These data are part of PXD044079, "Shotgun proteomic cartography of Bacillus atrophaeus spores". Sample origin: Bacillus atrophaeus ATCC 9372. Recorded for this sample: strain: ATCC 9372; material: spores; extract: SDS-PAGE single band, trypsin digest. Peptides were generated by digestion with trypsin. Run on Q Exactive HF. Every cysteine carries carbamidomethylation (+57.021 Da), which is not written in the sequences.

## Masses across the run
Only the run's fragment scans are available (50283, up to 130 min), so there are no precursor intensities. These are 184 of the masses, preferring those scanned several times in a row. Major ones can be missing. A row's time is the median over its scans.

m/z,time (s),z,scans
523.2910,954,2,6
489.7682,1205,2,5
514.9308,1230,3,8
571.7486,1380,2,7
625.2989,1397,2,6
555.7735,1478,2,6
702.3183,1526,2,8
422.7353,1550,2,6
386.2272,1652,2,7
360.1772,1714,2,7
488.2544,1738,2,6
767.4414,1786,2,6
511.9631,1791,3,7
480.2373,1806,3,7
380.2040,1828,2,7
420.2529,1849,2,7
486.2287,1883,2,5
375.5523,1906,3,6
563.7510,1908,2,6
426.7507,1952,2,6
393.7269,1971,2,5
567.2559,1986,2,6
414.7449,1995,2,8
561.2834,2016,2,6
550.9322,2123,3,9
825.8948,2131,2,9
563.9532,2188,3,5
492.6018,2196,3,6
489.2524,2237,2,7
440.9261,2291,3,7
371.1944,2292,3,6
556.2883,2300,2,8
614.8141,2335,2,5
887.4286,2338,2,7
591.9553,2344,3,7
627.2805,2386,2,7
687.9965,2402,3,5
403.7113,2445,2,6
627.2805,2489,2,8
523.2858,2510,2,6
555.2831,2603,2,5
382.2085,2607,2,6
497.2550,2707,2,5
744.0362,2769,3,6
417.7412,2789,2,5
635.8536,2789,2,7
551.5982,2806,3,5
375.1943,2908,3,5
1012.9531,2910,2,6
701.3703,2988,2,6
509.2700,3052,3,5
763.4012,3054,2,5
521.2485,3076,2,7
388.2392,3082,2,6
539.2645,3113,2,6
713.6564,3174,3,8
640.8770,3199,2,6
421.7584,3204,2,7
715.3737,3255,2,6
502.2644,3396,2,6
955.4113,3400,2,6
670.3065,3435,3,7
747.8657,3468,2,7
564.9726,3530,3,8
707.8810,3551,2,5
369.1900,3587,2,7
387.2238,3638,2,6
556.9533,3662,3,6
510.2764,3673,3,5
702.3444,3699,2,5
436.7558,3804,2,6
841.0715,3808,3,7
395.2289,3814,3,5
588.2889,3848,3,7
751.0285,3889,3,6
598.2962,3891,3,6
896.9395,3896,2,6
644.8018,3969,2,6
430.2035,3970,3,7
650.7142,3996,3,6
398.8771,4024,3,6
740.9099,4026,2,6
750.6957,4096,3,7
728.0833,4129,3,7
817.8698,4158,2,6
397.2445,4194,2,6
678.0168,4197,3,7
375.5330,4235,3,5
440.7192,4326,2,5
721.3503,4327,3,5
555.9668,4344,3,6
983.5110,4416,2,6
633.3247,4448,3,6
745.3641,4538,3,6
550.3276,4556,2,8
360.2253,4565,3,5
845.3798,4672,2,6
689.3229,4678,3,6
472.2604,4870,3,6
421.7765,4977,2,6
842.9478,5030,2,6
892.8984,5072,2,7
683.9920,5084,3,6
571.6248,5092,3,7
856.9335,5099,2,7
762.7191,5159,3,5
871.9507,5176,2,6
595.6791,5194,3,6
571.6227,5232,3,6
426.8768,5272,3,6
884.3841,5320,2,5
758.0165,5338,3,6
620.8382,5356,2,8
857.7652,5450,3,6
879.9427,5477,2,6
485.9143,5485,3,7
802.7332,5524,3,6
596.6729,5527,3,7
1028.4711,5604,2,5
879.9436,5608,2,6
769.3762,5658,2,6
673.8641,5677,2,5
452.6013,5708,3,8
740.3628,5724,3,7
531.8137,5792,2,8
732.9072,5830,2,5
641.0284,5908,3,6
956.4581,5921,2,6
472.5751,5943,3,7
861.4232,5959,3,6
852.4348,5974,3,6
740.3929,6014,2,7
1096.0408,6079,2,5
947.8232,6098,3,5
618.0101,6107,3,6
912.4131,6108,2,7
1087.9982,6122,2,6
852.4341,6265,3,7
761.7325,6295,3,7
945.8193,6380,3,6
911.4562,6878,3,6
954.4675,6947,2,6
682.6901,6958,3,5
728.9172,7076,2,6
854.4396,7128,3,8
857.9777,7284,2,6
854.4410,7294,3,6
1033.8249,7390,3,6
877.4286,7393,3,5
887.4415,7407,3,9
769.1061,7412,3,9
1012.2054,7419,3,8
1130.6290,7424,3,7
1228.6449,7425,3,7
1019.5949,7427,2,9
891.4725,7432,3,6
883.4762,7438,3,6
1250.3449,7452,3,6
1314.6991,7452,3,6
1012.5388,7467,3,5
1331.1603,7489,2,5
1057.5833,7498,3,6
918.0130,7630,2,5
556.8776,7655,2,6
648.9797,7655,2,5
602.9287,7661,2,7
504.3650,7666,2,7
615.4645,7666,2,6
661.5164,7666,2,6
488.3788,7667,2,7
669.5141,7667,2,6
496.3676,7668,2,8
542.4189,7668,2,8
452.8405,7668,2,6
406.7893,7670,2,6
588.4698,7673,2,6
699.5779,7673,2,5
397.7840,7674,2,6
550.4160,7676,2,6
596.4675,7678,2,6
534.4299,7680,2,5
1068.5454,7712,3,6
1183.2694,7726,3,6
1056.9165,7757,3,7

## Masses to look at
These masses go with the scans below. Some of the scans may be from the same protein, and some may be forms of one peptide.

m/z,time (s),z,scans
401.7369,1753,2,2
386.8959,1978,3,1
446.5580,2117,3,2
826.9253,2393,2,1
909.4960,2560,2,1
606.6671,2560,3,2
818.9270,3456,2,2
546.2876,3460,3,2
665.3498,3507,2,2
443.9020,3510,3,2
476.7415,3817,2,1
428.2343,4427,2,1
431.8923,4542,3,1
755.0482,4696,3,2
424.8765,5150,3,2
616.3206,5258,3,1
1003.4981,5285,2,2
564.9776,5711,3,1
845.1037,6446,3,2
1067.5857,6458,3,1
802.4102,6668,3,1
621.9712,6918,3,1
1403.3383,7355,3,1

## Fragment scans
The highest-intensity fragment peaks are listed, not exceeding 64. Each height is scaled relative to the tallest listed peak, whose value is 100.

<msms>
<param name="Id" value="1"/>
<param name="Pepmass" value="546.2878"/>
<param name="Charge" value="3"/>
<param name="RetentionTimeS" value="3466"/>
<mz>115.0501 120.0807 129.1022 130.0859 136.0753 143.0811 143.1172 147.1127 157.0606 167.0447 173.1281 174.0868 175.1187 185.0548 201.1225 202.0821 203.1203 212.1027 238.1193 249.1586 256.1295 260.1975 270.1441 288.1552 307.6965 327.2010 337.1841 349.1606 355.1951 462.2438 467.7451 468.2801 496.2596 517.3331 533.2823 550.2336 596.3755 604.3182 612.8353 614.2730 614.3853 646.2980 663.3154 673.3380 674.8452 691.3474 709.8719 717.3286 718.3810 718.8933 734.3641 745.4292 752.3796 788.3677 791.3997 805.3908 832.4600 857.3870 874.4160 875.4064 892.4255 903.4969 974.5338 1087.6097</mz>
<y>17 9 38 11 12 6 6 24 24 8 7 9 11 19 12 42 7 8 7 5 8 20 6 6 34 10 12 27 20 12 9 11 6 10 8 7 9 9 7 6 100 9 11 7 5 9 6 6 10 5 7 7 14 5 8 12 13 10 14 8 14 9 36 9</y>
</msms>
Interpretation: SNPNHIAASMPGTVIK, probability 99%
Source protein: Pyruvate carboxylase (BATR1942_05205, A0ABM5LVT0)
What each peak is:
129.1022	y1-H2O
130.0859	y1-NH3
143.0811	internal AA
147.1127	y1
173.1281	internal TV-CO
174.0868	a2
185.0548	b2-NH3
201.1225	internal TV
202.0821	b2
212.1027	internal NP
238.1193	internal PGT-H2O
256.1295	internal PGT
260.1975	y2
307.6965	y6++
349.1606	internal PNH
355.1951	internal PGTV
462.2438	internal PNHI
468.2801	internal PGTVI
517.3331	y5
533.2823	internal PNHIA
550.2336	b5
596.3755	y6-H2O
604.3182	y12-NH3++
612.8353	y12++
614.3853	y6
646.2980	b6-NH3
663.3154	b6
709.8719	y14-NH3++
717.3286	b7-NH3
718.3810	y14++
734.3641	b7
745.4292	y7
788.3677	b8-NH3
805.3908	b8
832.4600	y8
874.4160	b9-H2O
875.4064	b9-NH3
892.4255	b9
903.4969	y9
974.5338	y10
1087.6097	y11

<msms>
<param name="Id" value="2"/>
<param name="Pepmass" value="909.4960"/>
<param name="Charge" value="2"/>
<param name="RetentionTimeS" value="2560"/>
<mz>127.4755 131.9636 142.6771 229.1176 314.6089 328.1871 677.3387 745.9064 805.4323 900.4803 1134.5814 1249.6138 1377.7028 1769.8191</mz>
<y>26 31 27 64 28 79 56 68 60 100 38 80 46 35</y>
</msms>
Interpretation: EVVIKDESIKSSVQEK, probability 99%
Source protein: Pyruvate carboxylase (BATR1942_05205, A0ABM5LVT0)
What each peak is:
229.1176	b2
328.1871	b3
677.3387	y6
745.9064	y13++
805.4323	y7
900.4803	b8
1134.5814	y10
1249.6138	y11
1377.7028	y12

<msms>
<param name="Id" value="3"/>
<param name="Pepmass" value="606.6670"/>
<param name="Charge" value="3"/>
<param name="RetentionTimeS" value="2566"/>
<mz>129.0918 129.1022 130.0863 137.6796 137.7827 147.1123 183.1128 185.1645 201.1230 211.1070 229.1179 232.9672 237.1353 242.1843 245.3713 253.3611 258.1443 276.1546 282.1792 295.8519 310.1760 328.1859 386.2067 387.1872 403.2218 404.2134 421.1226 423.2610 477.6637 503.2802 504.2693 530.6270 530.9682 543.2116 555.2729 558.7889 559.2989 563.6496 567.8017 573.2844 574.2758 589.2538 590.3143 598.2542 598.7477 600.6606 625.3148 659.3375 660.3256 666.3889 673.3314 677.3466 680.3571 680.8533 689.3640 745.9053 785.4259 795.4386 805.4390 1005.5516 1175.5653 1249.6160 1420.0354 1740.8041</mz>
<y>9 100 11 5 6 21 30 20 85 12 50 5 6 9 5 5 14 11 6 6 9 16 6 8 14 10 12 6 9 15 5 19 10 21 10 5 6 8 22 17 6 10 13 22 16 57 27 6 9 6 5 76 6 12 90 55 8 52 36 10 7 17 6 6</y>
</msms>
Same neutral mass as scan 2, at another charge and at about the same time. The peaks in common include scan 2's b2, b3, y6, y7, y11 and y13++.
Interpretation: EVVIKDESIKSSVQEK, probability 99%
Source protein: Pyruvate carboxylase (BATR1942_05205, A0ABM5LVT0)
What each peak is:
129.1022	y1-H2O
130.0863	y1-NH3
147.1123	y1
201.1230	a2
211.1070	b2-H2O
229.1179	b2
242.1843	internal IK
258.1443	y2-H2O
276.1546	y2
310.1760	b3-H2O
328.1859	b3
386.2067	y3-H2O
387.1872	y3-NH3
403.2218	y7++
404.2134	y3
423.2610	b4-H2O
503.2802	y4
530.6270	y14+++
563.6496	y15+++
567.8017	y10++
573.2844	y5-NH3
590.3143	y5
600.6606	parent-H2O+++
625.3148	y11++
659.3375	y6-H2O
677.3466	y6
680.3571	y12-H2O++
680.8533	y12-NH3++
689.3640	y12++
745.9053	y13++
795.4386	y14++
805.4390	y7
1005.5516	y9
1249.6160	y11

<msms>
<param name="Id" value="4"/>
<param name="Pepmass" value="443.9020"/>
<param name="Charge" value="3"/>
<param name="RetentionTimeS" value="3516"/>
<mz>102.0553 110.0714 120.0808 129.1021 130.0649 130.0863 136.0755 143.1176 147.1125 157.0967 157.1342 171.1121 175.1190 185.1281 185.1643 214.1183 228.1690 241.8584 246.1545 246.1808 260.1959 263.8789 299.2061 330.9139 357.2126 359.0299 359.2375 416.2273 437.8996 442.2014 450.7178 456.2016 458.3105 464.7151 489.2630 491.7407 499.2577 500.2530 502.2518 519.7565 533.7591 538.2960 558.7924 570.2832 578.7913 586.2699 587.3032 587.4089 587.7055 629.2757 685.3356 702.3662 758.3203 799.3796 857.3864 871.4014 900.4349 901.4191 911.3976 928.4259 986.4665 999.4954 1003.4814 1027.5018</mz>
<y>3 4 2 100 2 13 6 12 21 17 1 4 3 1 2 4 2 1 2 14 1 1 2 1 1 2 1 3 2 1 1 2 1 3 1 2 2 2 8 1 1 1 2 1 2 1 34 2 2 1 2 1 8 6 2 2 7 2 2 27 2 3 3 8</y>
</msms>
Interpretation: GVGLGDRWNEVK, probability 99%
Source protein: Pyruvate carboxylase (BATR1942_05205, A0ABM5LVT0)
What each peak is:
102.0553	imm E
129.1021	a2
130.0863	y1-NH3
143.1176	internal GL-CO
147.1125	y1
157.0967	b2
171.1121	internal GL
214.1183	b3
228.1690	y2-H2O
246.1808	y2
357.2126	y3-H2O
416.2273	y6++
437.8996	parent-H2O+++
489.2630	y4
502.2518	y8++
533.7591	b10-H2O++
558.7924	y9++
578.7913	y10-NH3++
586.2699	internal RWNE
587.3032	y10++
986.4665	y8-NH3

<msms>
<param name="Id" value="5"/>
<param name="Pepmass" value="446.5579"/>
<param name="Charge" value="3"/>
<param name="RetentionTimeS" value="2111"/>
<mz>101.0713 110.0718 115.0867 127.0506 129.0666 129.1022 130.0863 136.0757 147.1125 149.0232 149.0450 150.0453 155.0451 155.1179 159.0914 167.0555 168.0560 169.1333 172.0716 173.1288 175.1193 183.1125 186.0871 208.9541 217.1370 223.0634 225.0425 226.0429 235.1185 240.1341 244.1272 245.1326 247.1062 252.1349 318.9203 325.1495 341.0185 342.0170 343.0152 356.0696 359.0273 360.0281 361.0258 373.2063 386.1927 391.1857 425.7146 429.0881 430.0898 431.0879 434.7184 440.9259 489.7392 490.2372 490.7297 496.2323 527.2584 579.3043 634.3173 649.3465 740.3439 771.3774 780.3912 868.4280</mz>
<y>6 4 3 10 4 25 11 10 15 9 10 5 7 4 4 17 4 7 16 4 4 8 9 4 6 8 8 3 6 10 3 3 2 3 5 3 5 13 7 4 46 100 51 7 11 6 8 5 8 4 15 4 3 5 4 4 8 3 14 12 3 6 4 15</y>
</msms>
Interpretation: GNIGQPHGGFPEK, probability 99%
Source protein: Pyruvate carboxylase (BATR1942_05205, A0ABM5LVT0)
What each peak is:
101.0713	imm Q
110.0718	imm H
129.1022	y1-H2O
130.0863	y1-NH3
147.1125	y1
155.0451	b2-NH3
172.0716	b2
325.1495	b4-NH3
373.2063	y3
386.1927	y7++
425.7146	y8-H2O++
434.7184	y8++
489.7392	y9-H2O++
490.2372	y9-NH3++
496.2323	internal PHGGF
527.2584	y10++
634.3173	y6
771.3774	y7
868.4280	y8

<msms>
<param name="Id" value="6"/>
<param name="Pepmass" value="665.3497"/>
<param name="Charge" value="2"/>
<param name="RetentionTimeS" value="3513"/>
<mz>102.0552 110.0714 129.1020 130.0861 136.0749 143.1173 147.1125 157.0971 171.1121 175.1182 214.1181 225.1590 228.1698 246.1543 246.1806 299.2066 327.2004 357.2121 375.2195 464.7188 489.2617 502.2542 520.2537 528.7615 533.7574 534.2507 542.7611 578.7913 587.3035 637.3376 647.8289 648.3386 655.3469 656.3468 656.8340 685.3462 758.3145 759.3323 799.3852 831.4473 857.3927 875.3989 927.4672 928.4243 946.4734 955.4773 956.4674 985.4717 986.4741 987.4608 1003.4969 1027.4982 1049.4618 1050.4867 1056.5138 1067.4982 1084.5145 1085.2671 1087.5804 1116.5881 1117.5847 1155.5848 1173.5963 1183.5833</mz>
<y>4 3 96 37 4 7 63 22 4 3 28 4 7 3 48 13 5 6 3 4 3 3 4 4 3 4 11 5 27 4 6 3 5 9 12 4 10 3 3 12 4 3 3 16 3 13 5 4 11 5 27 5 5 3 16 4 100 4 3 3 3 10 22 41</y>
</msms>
The same neutral mass as scan 4, in a different charge state and at about the same time. Shared peaks include scan 4's b2, b3, y1, y2, y4, y8++ and y10++.
Interpretation: GVGLGDRWNEVK, probability 99%
Source protein: Pyruvate carboxylase (BATR1942_05205, A0ABM5LVT0)
What each peak is:
102.0552	imm E
129.1020	a2
130.0861	y1-NH3
143.1173	internal GL-CO
147.1125	y1
157.0971	b2
171.1121	internal GL
214.1181	b3
228.1698	y2-H2O
246.1806	y2
299.2066	a4
327.2004	b4
357.2121	y3-H2O
375.2195	y3
489.2617	y4
502.2542	y8++
533.7574	b10-H2O++
534.2507	b10-NH3++
542.7611	b10++
578.7913	y10-NH3++
587.3035	y10++
637.3376	b7-H2O
655.3469	b7
656.3468	parent-H2O++
656.8340	parent-NH3++
831.4473	y6
946.4734	y7
955.4773	b9
985.4717	y8-H2O
986.4741	y8-NH3
1003.4969	y8
1056.5138	a10
1067.4982	b10-NH3
1084.5145	b10
1116.5881	y9
1117.5847	y9 isotope
1155.5848	y10-H2O
1173.5963	y10
1183.5833	b11

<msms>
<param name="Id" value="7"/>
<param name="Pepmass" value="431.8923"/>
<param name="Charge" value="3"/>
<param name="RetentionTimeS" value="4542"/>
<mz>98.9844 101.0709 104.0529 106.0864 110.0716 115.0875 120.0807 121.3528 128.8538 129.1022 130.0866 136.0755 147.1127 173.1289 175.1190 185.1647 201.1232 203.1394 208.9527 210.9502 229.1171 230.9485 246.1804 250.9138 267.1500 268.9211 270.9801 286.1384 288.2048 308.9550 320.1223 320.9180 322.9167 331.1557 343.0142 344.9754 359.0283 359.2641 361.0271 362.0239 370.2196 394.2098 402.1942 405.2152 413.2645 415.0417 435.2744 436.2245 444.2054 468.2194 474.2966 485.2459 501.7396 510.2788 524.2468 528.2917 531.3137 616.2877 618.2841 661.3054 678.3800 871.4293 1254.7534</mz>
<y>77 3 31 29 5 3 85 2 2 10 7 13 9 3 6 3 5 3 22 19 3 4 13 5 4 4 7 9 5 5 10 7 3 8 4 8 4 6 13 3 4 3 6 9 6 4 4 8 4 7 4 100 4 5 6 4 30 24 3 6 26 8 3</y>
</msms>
Interpretation: RVNDMFGDIVK, probability 99%
Source protein: Pyruvate carboxylase (BATR1942_05205, A0ABM5LVT0)
What each peak is:
104.0529	imm M
120.0807	b2-NH3++
129.1022	y1-H2O
130.0866	y1-NH3
147.1127	y1
201.1232	internal DI-CO
229.1171	internal DI
246.1804	y2
286.1384	internal GDI
320.1223	internal FGD
359.2641	y3
370.2196	b3
405.2152	y7++
468.2194	b4-NH3
474.2966	y4
485.2459	b4
531.3137	y5
616.2877	b5
678.3800	y6

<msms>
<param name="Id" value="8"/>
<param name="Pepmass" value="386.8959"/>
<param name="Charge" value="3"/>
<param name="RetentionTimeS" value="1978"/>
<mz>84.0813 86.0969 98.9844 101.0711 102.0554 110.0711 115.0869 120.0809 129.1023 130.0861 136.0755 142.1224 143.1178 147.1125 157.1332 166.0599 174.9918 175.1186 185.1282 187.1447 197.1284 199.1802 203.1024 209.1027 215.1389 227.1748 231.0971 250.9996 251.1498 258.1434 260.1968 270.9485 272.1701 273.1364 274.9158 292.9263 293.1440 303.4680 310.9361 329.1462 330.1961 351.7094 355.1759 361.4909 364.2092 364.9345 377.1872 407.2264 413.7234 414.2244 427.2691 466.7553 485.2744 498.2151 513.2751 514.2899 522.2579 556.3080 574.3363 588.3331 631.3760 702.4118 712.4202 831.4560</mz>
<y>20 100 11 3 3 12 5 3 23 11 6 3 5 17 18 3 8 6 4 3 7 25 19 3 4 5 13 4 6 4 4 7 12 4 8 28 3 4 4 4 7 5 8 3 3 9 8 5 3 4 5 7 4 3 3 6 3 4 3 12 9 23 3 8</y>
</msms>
Interpretation: LLTEAGAKVEK, probability 99%
Source protein: Pyruvate carboxylase (BATR1942_05205, A0ABM5LVT0)
What each peak is:
84.0813	imm K-NH3
86.0969	imm L/I
102.0554	imm E
129.1023	y1-H2O
130.0861	y1-NH3
147.1125	y1
199.1802	a2
227.1748	b2
258.1434	y2-H2O
329.1462	internal EAGA
351.7094	y7++
407.2264	y8-H2O++
466.7553	y9++
514.2899	y10-H2O++
631.3760	y6
702.4118	y7
831.4560	y8

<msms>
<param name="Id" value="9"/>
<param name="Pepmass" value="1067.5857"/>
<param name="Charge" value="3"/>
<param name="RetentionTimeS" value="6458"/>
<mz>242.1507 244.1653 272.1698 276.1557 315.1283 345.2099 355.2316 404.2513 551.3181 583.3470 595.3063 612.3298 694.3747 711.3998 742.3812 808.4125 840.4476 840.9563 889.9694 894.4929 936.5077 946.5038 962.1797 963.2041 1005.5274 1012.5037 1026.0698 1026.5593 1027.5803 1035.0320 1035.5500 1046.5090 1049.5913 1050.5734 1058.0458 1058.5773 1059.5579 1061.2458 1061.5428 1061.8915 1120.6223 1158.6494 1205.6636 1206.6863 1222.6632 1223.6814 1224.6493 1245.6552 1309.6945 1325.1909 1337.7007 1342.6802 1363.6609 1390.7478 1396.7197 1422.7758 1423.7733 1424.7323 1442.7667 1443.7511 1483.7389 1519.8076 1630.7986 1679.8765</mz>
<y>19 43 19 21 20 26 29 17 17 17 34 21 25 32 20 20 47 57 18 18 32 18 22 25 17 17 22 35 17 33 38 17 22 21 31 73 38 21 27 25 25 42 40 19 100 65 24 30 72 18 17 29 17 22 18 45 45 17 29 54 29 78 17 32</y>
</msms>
Interpretation: GQEPITVRPGELLEPVSFEAIKQEFKEK isolated at M+2, probability 90%
Source protein: Pyruvate carboxylase (BATR1942_05205, A0ABM5LVT0)
What each peak is:
276.1557	y2
315.1283	b3
404.2513	y3
551.3181	y4
742.3812	y12++
808.4125	y6
840.4476	y14++
840.9563	y14++ isotope
936.5077	y7
1035.5500	b10
1049.5913	y8
1061.2458	parent-NH3+++
1120.6223	y9
1337.7007	y23++
1390.7478	b13
1396.7197	y11
1442.7667	y25++
1483.7389	y12
1519.8076	b14
1679.8765	y14

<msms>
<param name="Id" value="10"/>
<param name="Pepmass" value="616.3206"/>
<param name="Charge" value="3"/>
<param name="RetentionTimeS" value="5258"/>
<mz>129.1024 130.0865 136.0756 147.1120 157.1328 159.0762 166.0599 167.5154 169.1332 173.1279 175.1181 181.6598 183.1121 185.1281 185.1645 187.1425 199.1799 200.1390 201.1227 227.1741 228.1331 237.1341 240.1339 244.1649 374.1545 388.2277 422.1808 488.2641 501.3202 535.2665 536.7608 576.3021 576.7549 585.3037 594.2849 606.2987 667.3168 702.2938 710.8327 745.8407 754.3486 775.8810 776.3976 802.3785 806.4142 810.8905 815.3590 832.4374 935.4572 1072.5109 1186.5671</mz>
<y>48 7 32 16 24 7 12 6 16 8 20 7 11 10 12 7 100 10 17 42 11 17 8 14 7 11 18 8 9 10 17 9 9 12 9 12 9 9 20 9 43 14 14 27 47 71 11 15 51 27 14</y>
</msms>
Interpretation: IILSSFNHESLALCSR, probability 99%
Source protein: Glycerophosphoryl diester phosphodiesterase (BATR1942_10395, A0ABM5LYK2)
What each peak is:
157.1328	internal LA-CO
173.1279	internal LS-CO
175.1181	y1
183.1121	internal LS-H2O
185.1281	internal LA
199.1799	a2
201.1227	internal LS
227.1741	b2
422.1808	y3
535.2665	y4
536.7608	y9++
606.2987	y5
667.3168	y11++
710.8327	y12++
745.8407	y13-NH3++
754.3486	y13++
802.3785	y14-NH3++
806.4142	y7
810.8905	y14++
935.4572	y8
1072.5109	y9
1186.5671	y10

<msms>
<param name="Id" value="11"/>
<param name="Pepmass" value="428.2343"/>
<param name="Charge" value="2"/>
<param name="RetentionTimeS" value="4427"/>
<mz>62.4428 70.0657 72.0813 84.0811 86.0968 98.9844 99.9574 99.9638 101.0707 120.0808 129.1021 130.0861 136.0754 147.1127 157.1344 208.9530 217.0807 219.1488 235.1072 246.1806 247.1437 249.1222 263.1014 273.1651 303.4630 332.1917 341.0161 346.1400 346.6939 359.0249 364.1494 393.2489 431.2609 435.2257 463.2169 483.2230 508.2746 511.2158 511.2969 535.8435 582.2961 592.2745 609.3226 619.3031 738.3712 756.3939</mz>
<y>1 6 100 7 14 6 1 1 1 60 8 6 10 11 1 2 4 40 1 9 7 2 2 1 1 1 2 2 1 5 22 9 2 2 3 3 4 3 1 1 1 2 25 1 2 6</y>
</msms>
Interpretation: VFTDFVK, probability 99%
Source protein: Pyruvate carboxylase (BATR1942_05205, A0ABM5LVT0)
What each peak is:
72.0813	imm V
84.0811	imm K-NH3
120.0808	imm F
129.1021	y1-H2O
130.0861	y1-NH3
147.1127	y1
217.0807	internal TD
219.1488	a2
235.1072	internal DF-CO
246.1806	y2
247.1437	b2
249.1222	internal FT
263.1014	internal DF
346.1400	internal FTD-H2O
364.1494	internal FTD
393.2489	y3
435.2257	a4
463.2169	b4
508.2746	y4
511.2158	internal FTDF
592.2745	b5-H2O
609.3226	y5
756.3939	y6

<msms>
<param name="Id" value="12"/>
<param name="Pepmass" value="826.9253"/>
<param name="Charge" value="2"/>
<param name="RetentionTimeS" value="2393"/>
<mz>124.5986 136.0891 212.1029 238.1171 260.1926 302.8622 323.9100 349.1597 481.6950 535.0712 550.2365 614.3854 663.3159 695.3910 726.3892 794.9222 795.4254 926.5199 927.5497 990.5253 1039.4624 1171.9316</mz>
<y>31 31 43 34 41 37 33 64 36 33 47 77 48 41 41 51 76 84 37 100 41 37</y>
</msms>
Compared with scan 1, this peptide measures about 15.99 Da heavier. Recurring here: that scan's b5, b6, y2 and y6. Shifted by that mass, divided by the ion's charge: scan 1's y10 to 990.5253, y14++ to 726.3892.
Interpretation: SNPNHIAASM[+15.9949]PGTVIK, probability 90%
Source protein: Pyruvate carboxylase (BATR1942_05205, A0ABM5LVT0)
What each peak is:
260.1926	y2
349.1597	internal PNH
550.2365	b5
614.3854	y6
663.3159	b6
726.3892	y14++
794.9222	parent-CH4SO++
795.4254	parent-CH4SO++ isotope
990.5253	y10
1039.4624	b10

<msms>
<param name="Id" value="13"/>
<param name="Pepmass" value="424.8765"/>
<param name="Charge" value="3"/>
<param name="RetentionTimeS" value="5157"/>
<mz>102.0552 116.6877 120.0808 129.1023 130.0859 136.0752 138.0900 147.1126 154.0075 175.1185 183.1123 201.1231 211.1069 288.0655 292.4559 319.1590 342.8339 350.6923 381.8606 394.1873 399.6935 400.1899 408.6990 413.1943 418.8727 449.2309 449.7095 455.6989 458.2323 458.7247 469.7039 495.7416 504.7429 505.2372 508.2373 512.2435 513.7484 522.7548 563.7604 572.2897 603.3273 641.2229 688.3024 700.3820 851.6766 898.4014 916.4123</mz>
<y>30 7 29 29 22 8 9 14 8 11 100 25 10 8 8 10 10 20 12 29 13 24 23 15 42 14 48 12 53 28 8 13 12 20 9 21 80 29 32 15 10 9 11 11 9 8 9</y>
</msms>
Interpretation: no peptide assigned

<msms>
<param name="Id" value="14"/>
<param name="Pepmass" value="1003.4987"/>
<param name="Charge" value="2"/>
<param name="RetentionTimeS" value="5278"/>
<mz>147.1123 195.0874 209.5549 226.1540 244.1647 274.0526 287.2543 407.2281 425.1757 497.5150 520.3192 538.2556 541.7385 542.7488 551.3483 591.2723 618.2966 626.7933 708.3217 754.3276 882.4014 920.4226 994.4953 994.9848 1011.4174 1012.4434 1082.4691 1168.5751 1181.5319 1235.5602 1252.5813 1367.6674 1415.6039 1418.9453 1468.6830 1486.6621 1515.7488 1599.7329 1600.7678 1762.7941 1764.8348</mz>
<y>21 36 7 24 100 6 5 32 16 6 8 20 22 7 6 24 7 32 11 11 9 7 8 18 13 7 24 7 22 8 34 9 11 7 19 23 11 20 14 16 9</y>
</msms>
Interpretation: HGTEITDQEAVAYALYPK, probability 99%
Source protein: Pyruvate carboxylase (BATR1942_05205, A0ABM5LVT0)
What each peak is:
147.1123	y1
195.0874	b2
226.1540	y2-H2O
244.1647	y2
407.2281	y3
425.1757	b4
520.3192	y4
538.2556	b5
541.7385	b10++
591.2723	b11++
626.7933	b12++
708.3217	b13++
754.3276	b7
882.4014	b8
994.4953	parent-H2O++
994.9848	parent-NH3++
1011.4174	b9
1082.4691	b10
1181.5319	b11
1235.5602	b12-NH3
1252.5813	b12
1367.6674	y12
1468.6830	b14-H2O
1486.6621	b14
1599.7329	b15
1762.7941	b16

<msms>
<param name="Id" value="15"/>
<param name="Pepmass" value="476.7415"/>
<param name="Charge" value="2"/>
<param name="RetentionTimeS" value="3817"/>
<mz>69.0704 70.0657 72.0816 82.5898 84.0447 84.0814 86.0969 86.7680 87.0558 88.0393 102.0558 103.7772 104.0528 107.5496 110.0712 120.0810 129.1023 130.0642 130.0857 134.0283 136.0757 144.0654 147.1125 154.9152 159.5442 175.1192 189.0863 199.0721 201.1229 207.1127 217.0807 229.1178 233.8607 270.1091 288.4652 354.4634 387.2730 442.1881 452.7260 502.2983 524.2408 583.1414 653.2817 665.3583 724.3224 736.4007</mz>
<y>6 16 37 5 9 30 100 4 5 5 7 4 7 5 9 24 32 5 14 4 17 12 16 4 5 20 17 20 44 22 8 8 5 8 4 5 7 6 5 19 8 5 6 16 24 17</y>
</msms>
Interpretation: DTAYDVIR, probability 99%
Source protein: Glycerophosphoryl diester phosphodiesterase (BATR1942_10395, A0ABM5LYK2)
What each peak is:
72.0816	imm V
86.0969	imm L/I
88.0393	a1
136.0757	imm Y
175.1192	y1
189.0863	a2
199.0721	b2-H2O
217.0807	b2
270.1091	b3-H2O
387.2730	y3
502.2983	y4
665.3583	y5
736.4007	y6

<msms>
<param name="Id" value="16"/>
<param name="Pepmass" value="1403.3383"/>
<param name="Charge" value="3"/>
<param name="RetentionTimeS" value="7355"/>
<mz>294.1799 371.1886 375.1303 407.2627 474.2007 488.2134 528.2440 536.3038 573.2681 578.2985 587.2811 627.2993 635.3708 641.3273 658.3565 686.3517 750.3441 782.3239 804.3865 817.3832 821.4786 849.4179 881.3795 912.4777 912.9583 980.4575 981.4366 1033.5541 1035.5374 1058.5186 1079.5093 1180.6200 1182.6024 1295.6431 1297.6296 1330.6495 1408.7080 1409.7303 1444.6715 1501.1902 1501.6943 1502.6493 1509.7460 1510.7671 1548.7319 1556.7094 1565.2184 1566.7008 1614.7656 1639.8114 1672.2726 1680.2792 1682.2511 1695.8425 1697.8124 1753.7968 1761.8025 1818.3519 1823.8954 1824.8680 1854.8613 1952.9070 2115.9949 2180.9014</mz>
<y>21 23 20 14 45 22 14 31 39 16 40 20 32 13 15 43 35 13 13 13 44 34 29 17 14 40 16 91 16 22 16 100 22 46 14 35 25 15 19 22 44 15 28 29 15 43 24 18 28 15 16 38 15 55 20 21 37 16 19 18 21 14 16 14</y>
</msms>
Interpretation: VVGDMALYMVQNNLSENDVYEKGETLDFPDSVVELFK, probability 99%
Source protein: Pyruvate carboxylase (BATR1942_05205, A0ABM5LVT0)
What each peak is:
294.1799	y2
371.1886	b4
375.1303	internal GDMA
407.2627	y3
536.3038	y4
573.2681	b6
635.3708	y5
658.3565	a7
686.3517	b7
821.4786	y7
849.4179	b8
912.4777	y16++
980.4575	b9
1033.5541	y9
1058.5186	y18++
1079.5093	b10
1180.6200	y10
1295.6431	y11
1330.6495	y23++
1408.7080	y12
1501.1902	y26++
1501.6943	y26++ isotope
1509.7460	y13
1548.7319	b14
1556.7094	y27-NH3++
1565.2184	y27++
1614.7656	y28++
1680.2792	y29++
1695.8425	y15
1761.8025	y30++
1818.3519	y31++
1823.8954	y16
2115.9949	y18

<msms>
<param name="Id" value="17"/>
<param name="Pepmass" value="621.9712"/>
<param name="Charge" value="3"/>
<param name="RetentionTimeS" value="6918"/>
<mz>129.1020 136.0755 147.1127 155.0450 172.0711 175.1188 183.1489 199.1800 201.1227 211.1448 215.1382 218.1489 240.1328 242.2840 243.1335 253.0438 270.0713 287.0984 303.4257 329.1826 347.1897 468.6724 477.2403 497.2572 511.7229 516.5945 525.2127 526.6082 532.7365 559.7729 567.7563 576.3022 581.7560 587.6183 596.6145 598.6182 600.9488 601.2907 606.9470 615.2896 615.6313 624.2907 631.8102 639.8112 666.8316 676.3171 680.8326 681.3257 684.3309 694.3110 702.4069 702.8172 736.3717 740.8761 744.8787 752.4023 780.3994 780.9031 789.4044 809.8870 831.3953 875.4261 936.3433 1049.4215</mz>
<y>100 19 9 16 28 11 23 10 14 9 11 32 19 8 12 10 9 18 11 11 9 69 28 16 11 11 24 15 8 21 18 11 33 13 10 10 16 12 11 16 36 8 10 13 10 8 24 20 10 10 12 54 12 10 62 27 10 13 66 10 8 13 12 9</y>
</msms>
Interpretation: NGDPIQTGDLLLEIEKA with a calcium ion in place of two protons (+37.947 Da); the site is not settled, probability 90%
Source protein: Pyruvate carboxylase (BATR1942_05205, A0ABM5LVT0)
What each peak is:
155.0450	b2-NH3
172.0711	b2
201.1227	y2-NH3
218.1489	y2
270.0713	b3-NH3
287.0984	b3
329.1826	y3-H2O
347.1897	y3
526.6082	y14+++
684.3309	y12++
702.4069	y6
740.8761	y13++
780.3994	y14-H2O++
780.9031	y14-NH3++
789.4044	y14++
875.4261	y16++
936.3433	b9
1049.4215	b10

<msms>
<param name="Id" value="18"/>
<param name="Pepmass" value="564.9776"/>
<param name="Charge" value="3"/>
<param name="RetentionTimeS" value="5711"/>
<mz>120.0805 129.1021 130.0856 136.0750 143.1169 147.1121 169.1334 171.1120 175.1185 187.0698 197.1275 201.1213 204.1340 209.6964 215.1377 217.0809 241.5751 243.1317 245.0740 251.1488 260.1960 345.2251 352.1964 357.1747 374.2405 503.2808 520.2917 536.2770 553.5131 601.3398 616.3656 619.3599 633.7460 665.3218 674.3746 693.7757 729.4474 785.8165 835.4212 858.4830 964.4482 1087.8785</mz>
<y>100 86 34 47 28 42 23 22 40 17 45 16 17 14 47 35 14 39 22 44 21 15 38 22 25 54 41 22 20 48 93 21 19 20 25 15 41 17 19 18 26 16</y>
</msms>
Interpretation: LHTPAVTDEIIENLK, probability 99%
Source protein: Glycerophosphoryl diester phosphodiesterase (BATR1942_10395, A0ABM5LYK2)
What each peak is:
129.1021	y1-H2O
130.0856	y1-NH3
147.1121	y1
251.1488	b2
260.1960	y2
352.1964	b3
357.1747	internal IEN
374.2405	y3
503.2808	y4
520.2917	b5
601.3398	b6-H2O
616.3656	y5
619.3599	b6
729.4474	y6
835.4212	b8
858.4830	y7

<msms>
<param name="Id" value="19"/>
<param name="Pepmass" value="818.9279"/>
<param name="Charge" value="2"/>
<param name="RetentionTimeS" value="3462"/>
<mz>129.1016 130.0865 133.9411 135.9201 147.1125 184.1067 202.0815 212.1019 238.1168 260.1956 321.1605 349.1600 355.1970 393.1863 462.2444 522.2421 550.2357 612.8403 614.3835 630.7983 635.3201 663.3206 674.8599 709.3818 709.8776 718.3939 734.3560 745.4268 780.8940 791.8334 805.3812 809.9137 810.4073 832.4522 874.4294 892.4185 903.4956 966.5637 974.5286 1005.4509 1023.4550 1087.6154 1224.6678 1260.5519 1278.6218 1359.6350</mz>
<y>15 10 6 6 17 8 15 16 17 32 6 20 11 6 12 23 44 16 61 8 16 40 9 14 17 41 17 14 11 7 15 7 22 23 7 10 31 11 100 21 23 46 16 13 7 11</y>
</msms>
Same neutral mass as scan 1, at another charge and at about the same time. Shared peaks include scan 1's y6, y7, y8, y9, y10, y11, y12++ and y14++.
Interpretation: SNPNHIAASMPGTVIK, probability 99%
Source protein: Pyruvate carboxylase (BATR1942_05205, A0ABM5LVT0)
What each peak is:
129.1016	y1-H2O
130.0865	y1-NH3
147.1125	y1
184.1067	internal NP-CO
202.0815	b2
212.1019	internal NP
260.1956	y2
349.1600	internal PNH
355.1970	internal PGTV
462.2444	internal PNHI
522.2421	a5
550.2357	b5
612.8403	y12++
614.3835	y6
630.7983	b13-H2O++
635.3201	a6
663.3206	b6
709.3818	y14-H2O++
709.8776	y14-NH3++
718.3939	y14++
734.3560	b7
745.4268	y7
805.3812	b8
809.9137	parent-H2O++
810.4073	parent-NH3++
832.4522	y8
892.4185	b9
903.4956	y9
974.5286	y10
1005.4509	b10-H2O
1023.4550	b10
1087.6154	y11
1224.6678	y12
1359.6350	b14-H2O

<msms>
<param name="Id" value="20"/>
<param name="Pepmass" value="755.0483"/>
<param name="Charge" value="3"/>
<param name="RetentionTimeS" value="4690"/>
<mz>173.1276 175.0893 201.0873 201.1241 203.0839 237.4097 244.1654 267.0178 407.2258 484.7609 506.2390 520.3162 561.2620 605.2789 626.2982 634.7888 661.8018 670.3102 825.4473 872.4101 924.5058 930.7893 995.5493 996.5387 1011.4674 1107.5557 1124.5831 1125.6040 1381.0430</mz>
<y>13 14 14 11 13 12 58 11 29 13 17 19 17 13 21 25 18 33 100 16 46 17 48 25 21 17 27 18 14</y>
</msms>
Relative to scan 14, this peptide measures about 257.14 Da heavier. Recurring here: that scan's y2, y3 and y4. Moved by the same mass, divided by the ion's charge: that scan's b7 to 1011.4674 (b9 here), b10++ to 670.3102 (b12++ here).
Interpretation: EKHGTEITDQEAVAYALYPK, probability 90%
Source protein: Pyruvate carboxylase (BATR1942_05205, A0ABM5LVT0)
What each peak is:
201.0873	internal EA
244.1654	y2
407.2258	y3
506.2390	b9++
520.3162	y4
561.2620	b10-H2O++
634.7888	b11++
661.8018	b12-NH3++
670.3102	b12++
825.4473	y7
872.4101	b16++
924.5058	y8
995.5493	y9
1011.4674	b9
1107.5557	y10-NH3
1124.5831	y10

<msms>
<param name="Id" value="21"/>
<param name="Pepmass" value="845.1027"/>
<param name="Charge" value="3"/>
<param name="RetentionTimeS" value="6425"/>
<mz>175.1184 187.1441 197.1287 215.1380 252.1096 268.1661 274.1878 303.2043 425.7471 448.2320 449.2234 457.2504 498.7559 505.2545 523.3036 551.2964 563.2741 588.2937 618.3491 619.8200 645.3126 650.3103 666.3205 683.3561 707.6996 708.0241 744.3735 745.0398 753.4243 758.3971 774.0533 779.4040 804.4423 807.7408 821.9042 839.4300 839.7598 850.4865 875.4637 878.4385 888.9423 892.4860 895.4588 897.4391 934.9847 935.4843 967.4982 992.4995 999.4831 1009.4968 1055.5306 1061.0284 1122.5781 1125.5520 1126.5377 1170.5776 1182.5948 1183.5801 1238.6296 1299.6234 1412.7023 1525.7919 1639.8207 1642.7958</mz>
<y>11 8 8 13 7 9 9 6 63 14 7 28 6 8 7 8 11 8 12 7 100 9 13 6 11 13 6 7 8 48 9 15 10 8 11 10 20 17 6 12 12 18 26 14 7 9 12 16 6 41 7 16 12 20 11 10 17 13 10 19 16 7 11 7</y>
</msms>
Interpretation: RPNMNVQGVELLSQYWESVRK, probability 90%
Source protein: Pyruvate carboxylase (BATR1942_05205, A0ABM5LVT0)
What each peak is:
449.2234	b8++
498.7559	b9++
563.2741	b10++
618.3491	y5
619.8200	b11++
804.4423	y6
839.4300	parent-NH3+++
839.7598	parent-NH3+++ isotope
897.4391	b8
967.4982	y7
1125.5520	b10
1182.5948	y9
1238.6296	b11
Probably mixed in: ITAQHDLIYDELINHIGMPNAR, charge 3, m/z 845.43; its peaks: y1 175.1184, b2 215.1380, y4 457.2504, b5 551.2964, y5 588.2937, y6 645.3126, b6 666.3205, y7 758.3971, b7 779.4040, b8 892.4860, y8 895.4588, y9 1009.4968, y10 1122.5781, b10 1170.5776, b11 1299.6234, b12 1412.7023, b13 1525.7919, y14 1642.7958

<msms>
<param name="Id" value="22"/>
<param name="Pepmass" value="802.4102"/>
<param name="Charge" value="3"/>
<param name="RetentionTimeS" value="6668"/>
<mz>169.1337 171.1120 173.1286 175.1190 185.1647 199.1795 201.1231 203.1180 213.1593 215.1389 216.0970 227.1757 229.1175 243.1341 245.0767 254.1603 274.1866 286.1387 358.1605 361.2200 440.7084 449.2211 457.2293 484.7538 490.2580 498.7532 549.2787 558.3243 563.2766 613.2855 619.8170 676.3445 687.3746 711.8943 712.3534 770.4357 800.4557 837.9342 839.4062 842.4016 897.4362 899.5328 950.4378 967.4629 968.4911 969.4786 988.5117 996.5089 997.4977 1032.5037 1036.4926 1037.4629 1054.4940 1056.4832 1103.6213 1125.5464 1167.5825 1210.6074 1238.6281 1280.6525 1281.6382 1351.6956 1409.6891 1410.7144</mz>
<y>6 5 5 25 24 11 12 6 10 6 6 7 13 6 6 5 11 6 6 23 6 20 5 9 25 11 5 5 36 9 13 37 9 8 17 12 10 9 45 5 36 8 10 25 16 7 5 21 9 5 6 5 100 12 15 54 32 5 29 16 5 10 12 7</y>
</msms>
Against scan 21, this peptide measures about 128.08 Da lighter. The peaks in common include scan 21's b8, b8++, b9++, b10, b10++, b11 and b11++. Moved by the same mass: scan 21's y7 to 839.4062 (y6 here), y9 to 1054.4940 (y8 here).
Interpretation: RPNMNVQGVELLSQYWESVR, probability 99%
Source protein: Pyruvate carboxylase (BATR1942_05205, A0ABM5LVT0)
What each peak is:
173.1286	internal LS-CO
175.1190	y1
199.1795	internal LL-CO
201.1231	internal LS
215.1389	internal EL-CO
216.0970	internal SQ
227.1757	internal LL
229.1175	internal VE
243.1341	internal EL
254.1603	b2
274.1866	y2
286.1387	internal GVE
361.2200	y3
440.7084	b8-NH3++
449.2211	b8++
490.2580	y4
498.7532	b9++
563.2766	b10++
613.2855	b5
619.8170	b11++
676.3445	y5
712.3534	b6
839.4062	y6
897.4362	b8
950.4378	y7-NH3
967.4629	y7
996.5089	b9
1036.4926	y8-H2O
1037.4629	y8-NH3
1054.4940	y8
1125.5464	b10
1167.5825	y9
1238.6281	b11
1280.6525	y10
1351.6956	b12
1409.6891	y11

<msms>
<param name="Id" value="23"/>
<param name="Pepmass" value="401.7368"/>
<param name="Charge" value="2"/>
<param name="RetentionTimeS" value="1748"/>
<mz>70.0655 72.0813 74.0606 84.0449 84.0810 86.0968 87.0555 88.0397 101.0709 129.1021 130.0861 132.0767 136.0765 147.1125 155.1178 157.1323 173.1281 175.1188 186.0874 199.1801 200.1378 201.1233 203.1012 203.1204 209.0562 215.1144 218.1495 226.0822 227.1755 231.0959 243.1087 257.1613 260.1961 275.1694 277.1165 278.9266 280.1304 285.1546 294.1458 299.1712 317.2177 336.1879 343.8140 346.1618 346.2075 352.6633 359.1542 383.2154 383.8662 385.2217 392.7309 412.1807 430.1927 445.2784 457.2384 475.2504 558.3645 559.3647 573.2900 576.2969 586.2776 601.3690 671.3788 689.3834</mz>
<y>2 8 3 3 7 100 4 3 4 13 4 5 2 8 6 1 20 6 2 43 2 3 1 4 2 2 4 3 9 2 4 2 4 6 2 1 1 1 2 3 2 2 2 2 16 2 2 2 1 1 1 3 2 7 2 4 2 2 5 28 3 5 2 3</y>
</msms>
Relative to scan 8, the neutral mass is about 356.21 Da lighter. The peaks in common include scan 8's b2 and y1. Moved by the same mass: that scan's y6 to 275.1694 (y3 here), y7 to 346.2075 (y4 here), y8 to 475.2504 (y5 here).
Interpretation: LLTEAGAK, probability 99%
Source protein: Pyruvate carboxylase (BATR1942_05205, A0ABM5LVT0)
What each peak is:
74.0606	imm T
84.0449	imm E-H2O
84.0810	imm K-NH3
86.0968	imm L/I
129.1021	y1-H2O
130.0861	y1-NH3
147.1125	y1
199.1801	a2
200.1378	y2-H2O
201.1233	y2-NH3
203.1012	internal TE-CO
218.1495	y2
227.1755	b2
231.0959	internal TE
257.1613	y3-H2O
275.1694	y3
336.1879	y7-H2O++
346.2075	y4
359.1542	internal TEAG
392.7309	parent-H2O++
457.2384	y5-H2O
475.2504	y5
576.2969	y6
689.3834	y7

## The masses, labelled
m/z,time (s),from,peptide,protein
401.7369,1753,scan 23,LLTEAGAK,Pyruvate carboxylase (A0ABM5LVT0)
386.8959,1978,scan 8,LLTEAGAKVEK,Pyruvate carboxylase (A0ABM5LVT0)
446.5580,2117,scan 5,GNIGQPHGGFPEK,Pyruvate carboxylase (A0ABM5LVT0)
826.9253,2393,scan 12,SNPNHIAASM[+15.9949]PGTVIK,Pyruvate carboxylase (A0ABM5LVT0)
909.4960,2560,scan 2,EVVIKDESIKSSVQEK,Pyruvate carboxylase (A0ABM5LVT0)
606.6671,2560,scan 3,EVVIKDESIKSSVQEK,Pyruvate carboxylase (A0ABM5LVT0)
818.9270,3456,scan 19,SNPNHIAASMPGTVIK,Pyruvate carboxylase (A0ABM5LVT0)
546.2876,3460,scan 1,SNPNHIAASMPGTVIK,Pyruvate carboxylase (A0ABM5LVT0)
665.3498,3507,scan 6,GVGLGDRWNEVK,Pyruvate carboxylase (A0ABM5LVT0)
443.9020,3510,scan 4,GVGLGDRWNEVK,Pyruvate carboxylase (A0ABM5LVT0)
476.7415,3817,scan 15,DTAYDVIR,Glycerophosphoryl diester phosphodiesterase (A0ABM5LYK2)
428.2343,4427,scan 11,VFTDFVK,Pyruvate carboxylase (A0ABM5LVT0)
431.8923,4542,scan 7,RVNDMFGDIVK,Pyruvate carboxylase (A0ABM5LVT0)
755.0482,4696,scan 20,EKHGTEITDQEAVAYALYPK,Pyruvate carboxylase (A0ABM5LVT0)
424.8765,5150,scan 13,unknown,-
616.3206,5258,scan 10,IILSSFNHESLALCSR,Glycerophosphoryl diester phosphodiesterase (A0ABM5LYK2)
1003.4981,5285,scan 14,HGTEITDQEAVAYALYPK,Pyruvate carboxylase (A0ABM5LVT0)
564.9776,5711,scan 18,LHTPAVTDEIIENLK,Glycerophosphoryl diester phosphodiesterase (A0ABM5LYK2)
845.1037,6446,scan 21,RPNMNVQGVELLSQYWESVRK,Pyruvate carboxylase (A0ABM5LVT0)
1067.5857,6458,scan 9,GQEPITVRPGELLEPVSFEAIKQEFKEK isolated at M+2,Pyruvate carboxylase (A0ABM5LVT0)
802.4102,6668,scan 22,RPNMNVQGVELLSQYWESVR,Pyruvate carboxylase (A0ABM5LVT0)
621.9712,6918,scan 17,"NGDPIQTGDLLLEIEKA plus a calcium ion in place of two protons (+37.947 Da), site not determined",Pyruvate carboxylase (A0ABM5LVT0)
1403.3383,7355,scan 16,VVGDMALYMVQNNLSENDVYEKGETLDFPDSVVELFK,Pyruvate carboxylase (A0ABM5LVT0)

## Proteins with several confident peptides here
- Scans 1, 2, 3, 4, 5, 6, 7, 8, 9, 11, 12, 14, 16, 17, 19, 20, 21, 22 and 23: 15 peptides of Pyruvate carboxylase (BATR1942_05205, A0ABM5LVT0). These scans cover residues 794-814, 849-860, 865-875, 882-931, 939-991, 1055-1070, 1076-1102 and 1133-1149 of its 1149 residues.
- Scans 10, 15 and 18: 3 peptides of Glycerophosphoryl diester phosphodiesterase (BATR1942_10395, A0ABM5LYK2). These scans cover residues 65-72, 137-152 and 186-200 of its 247 residues.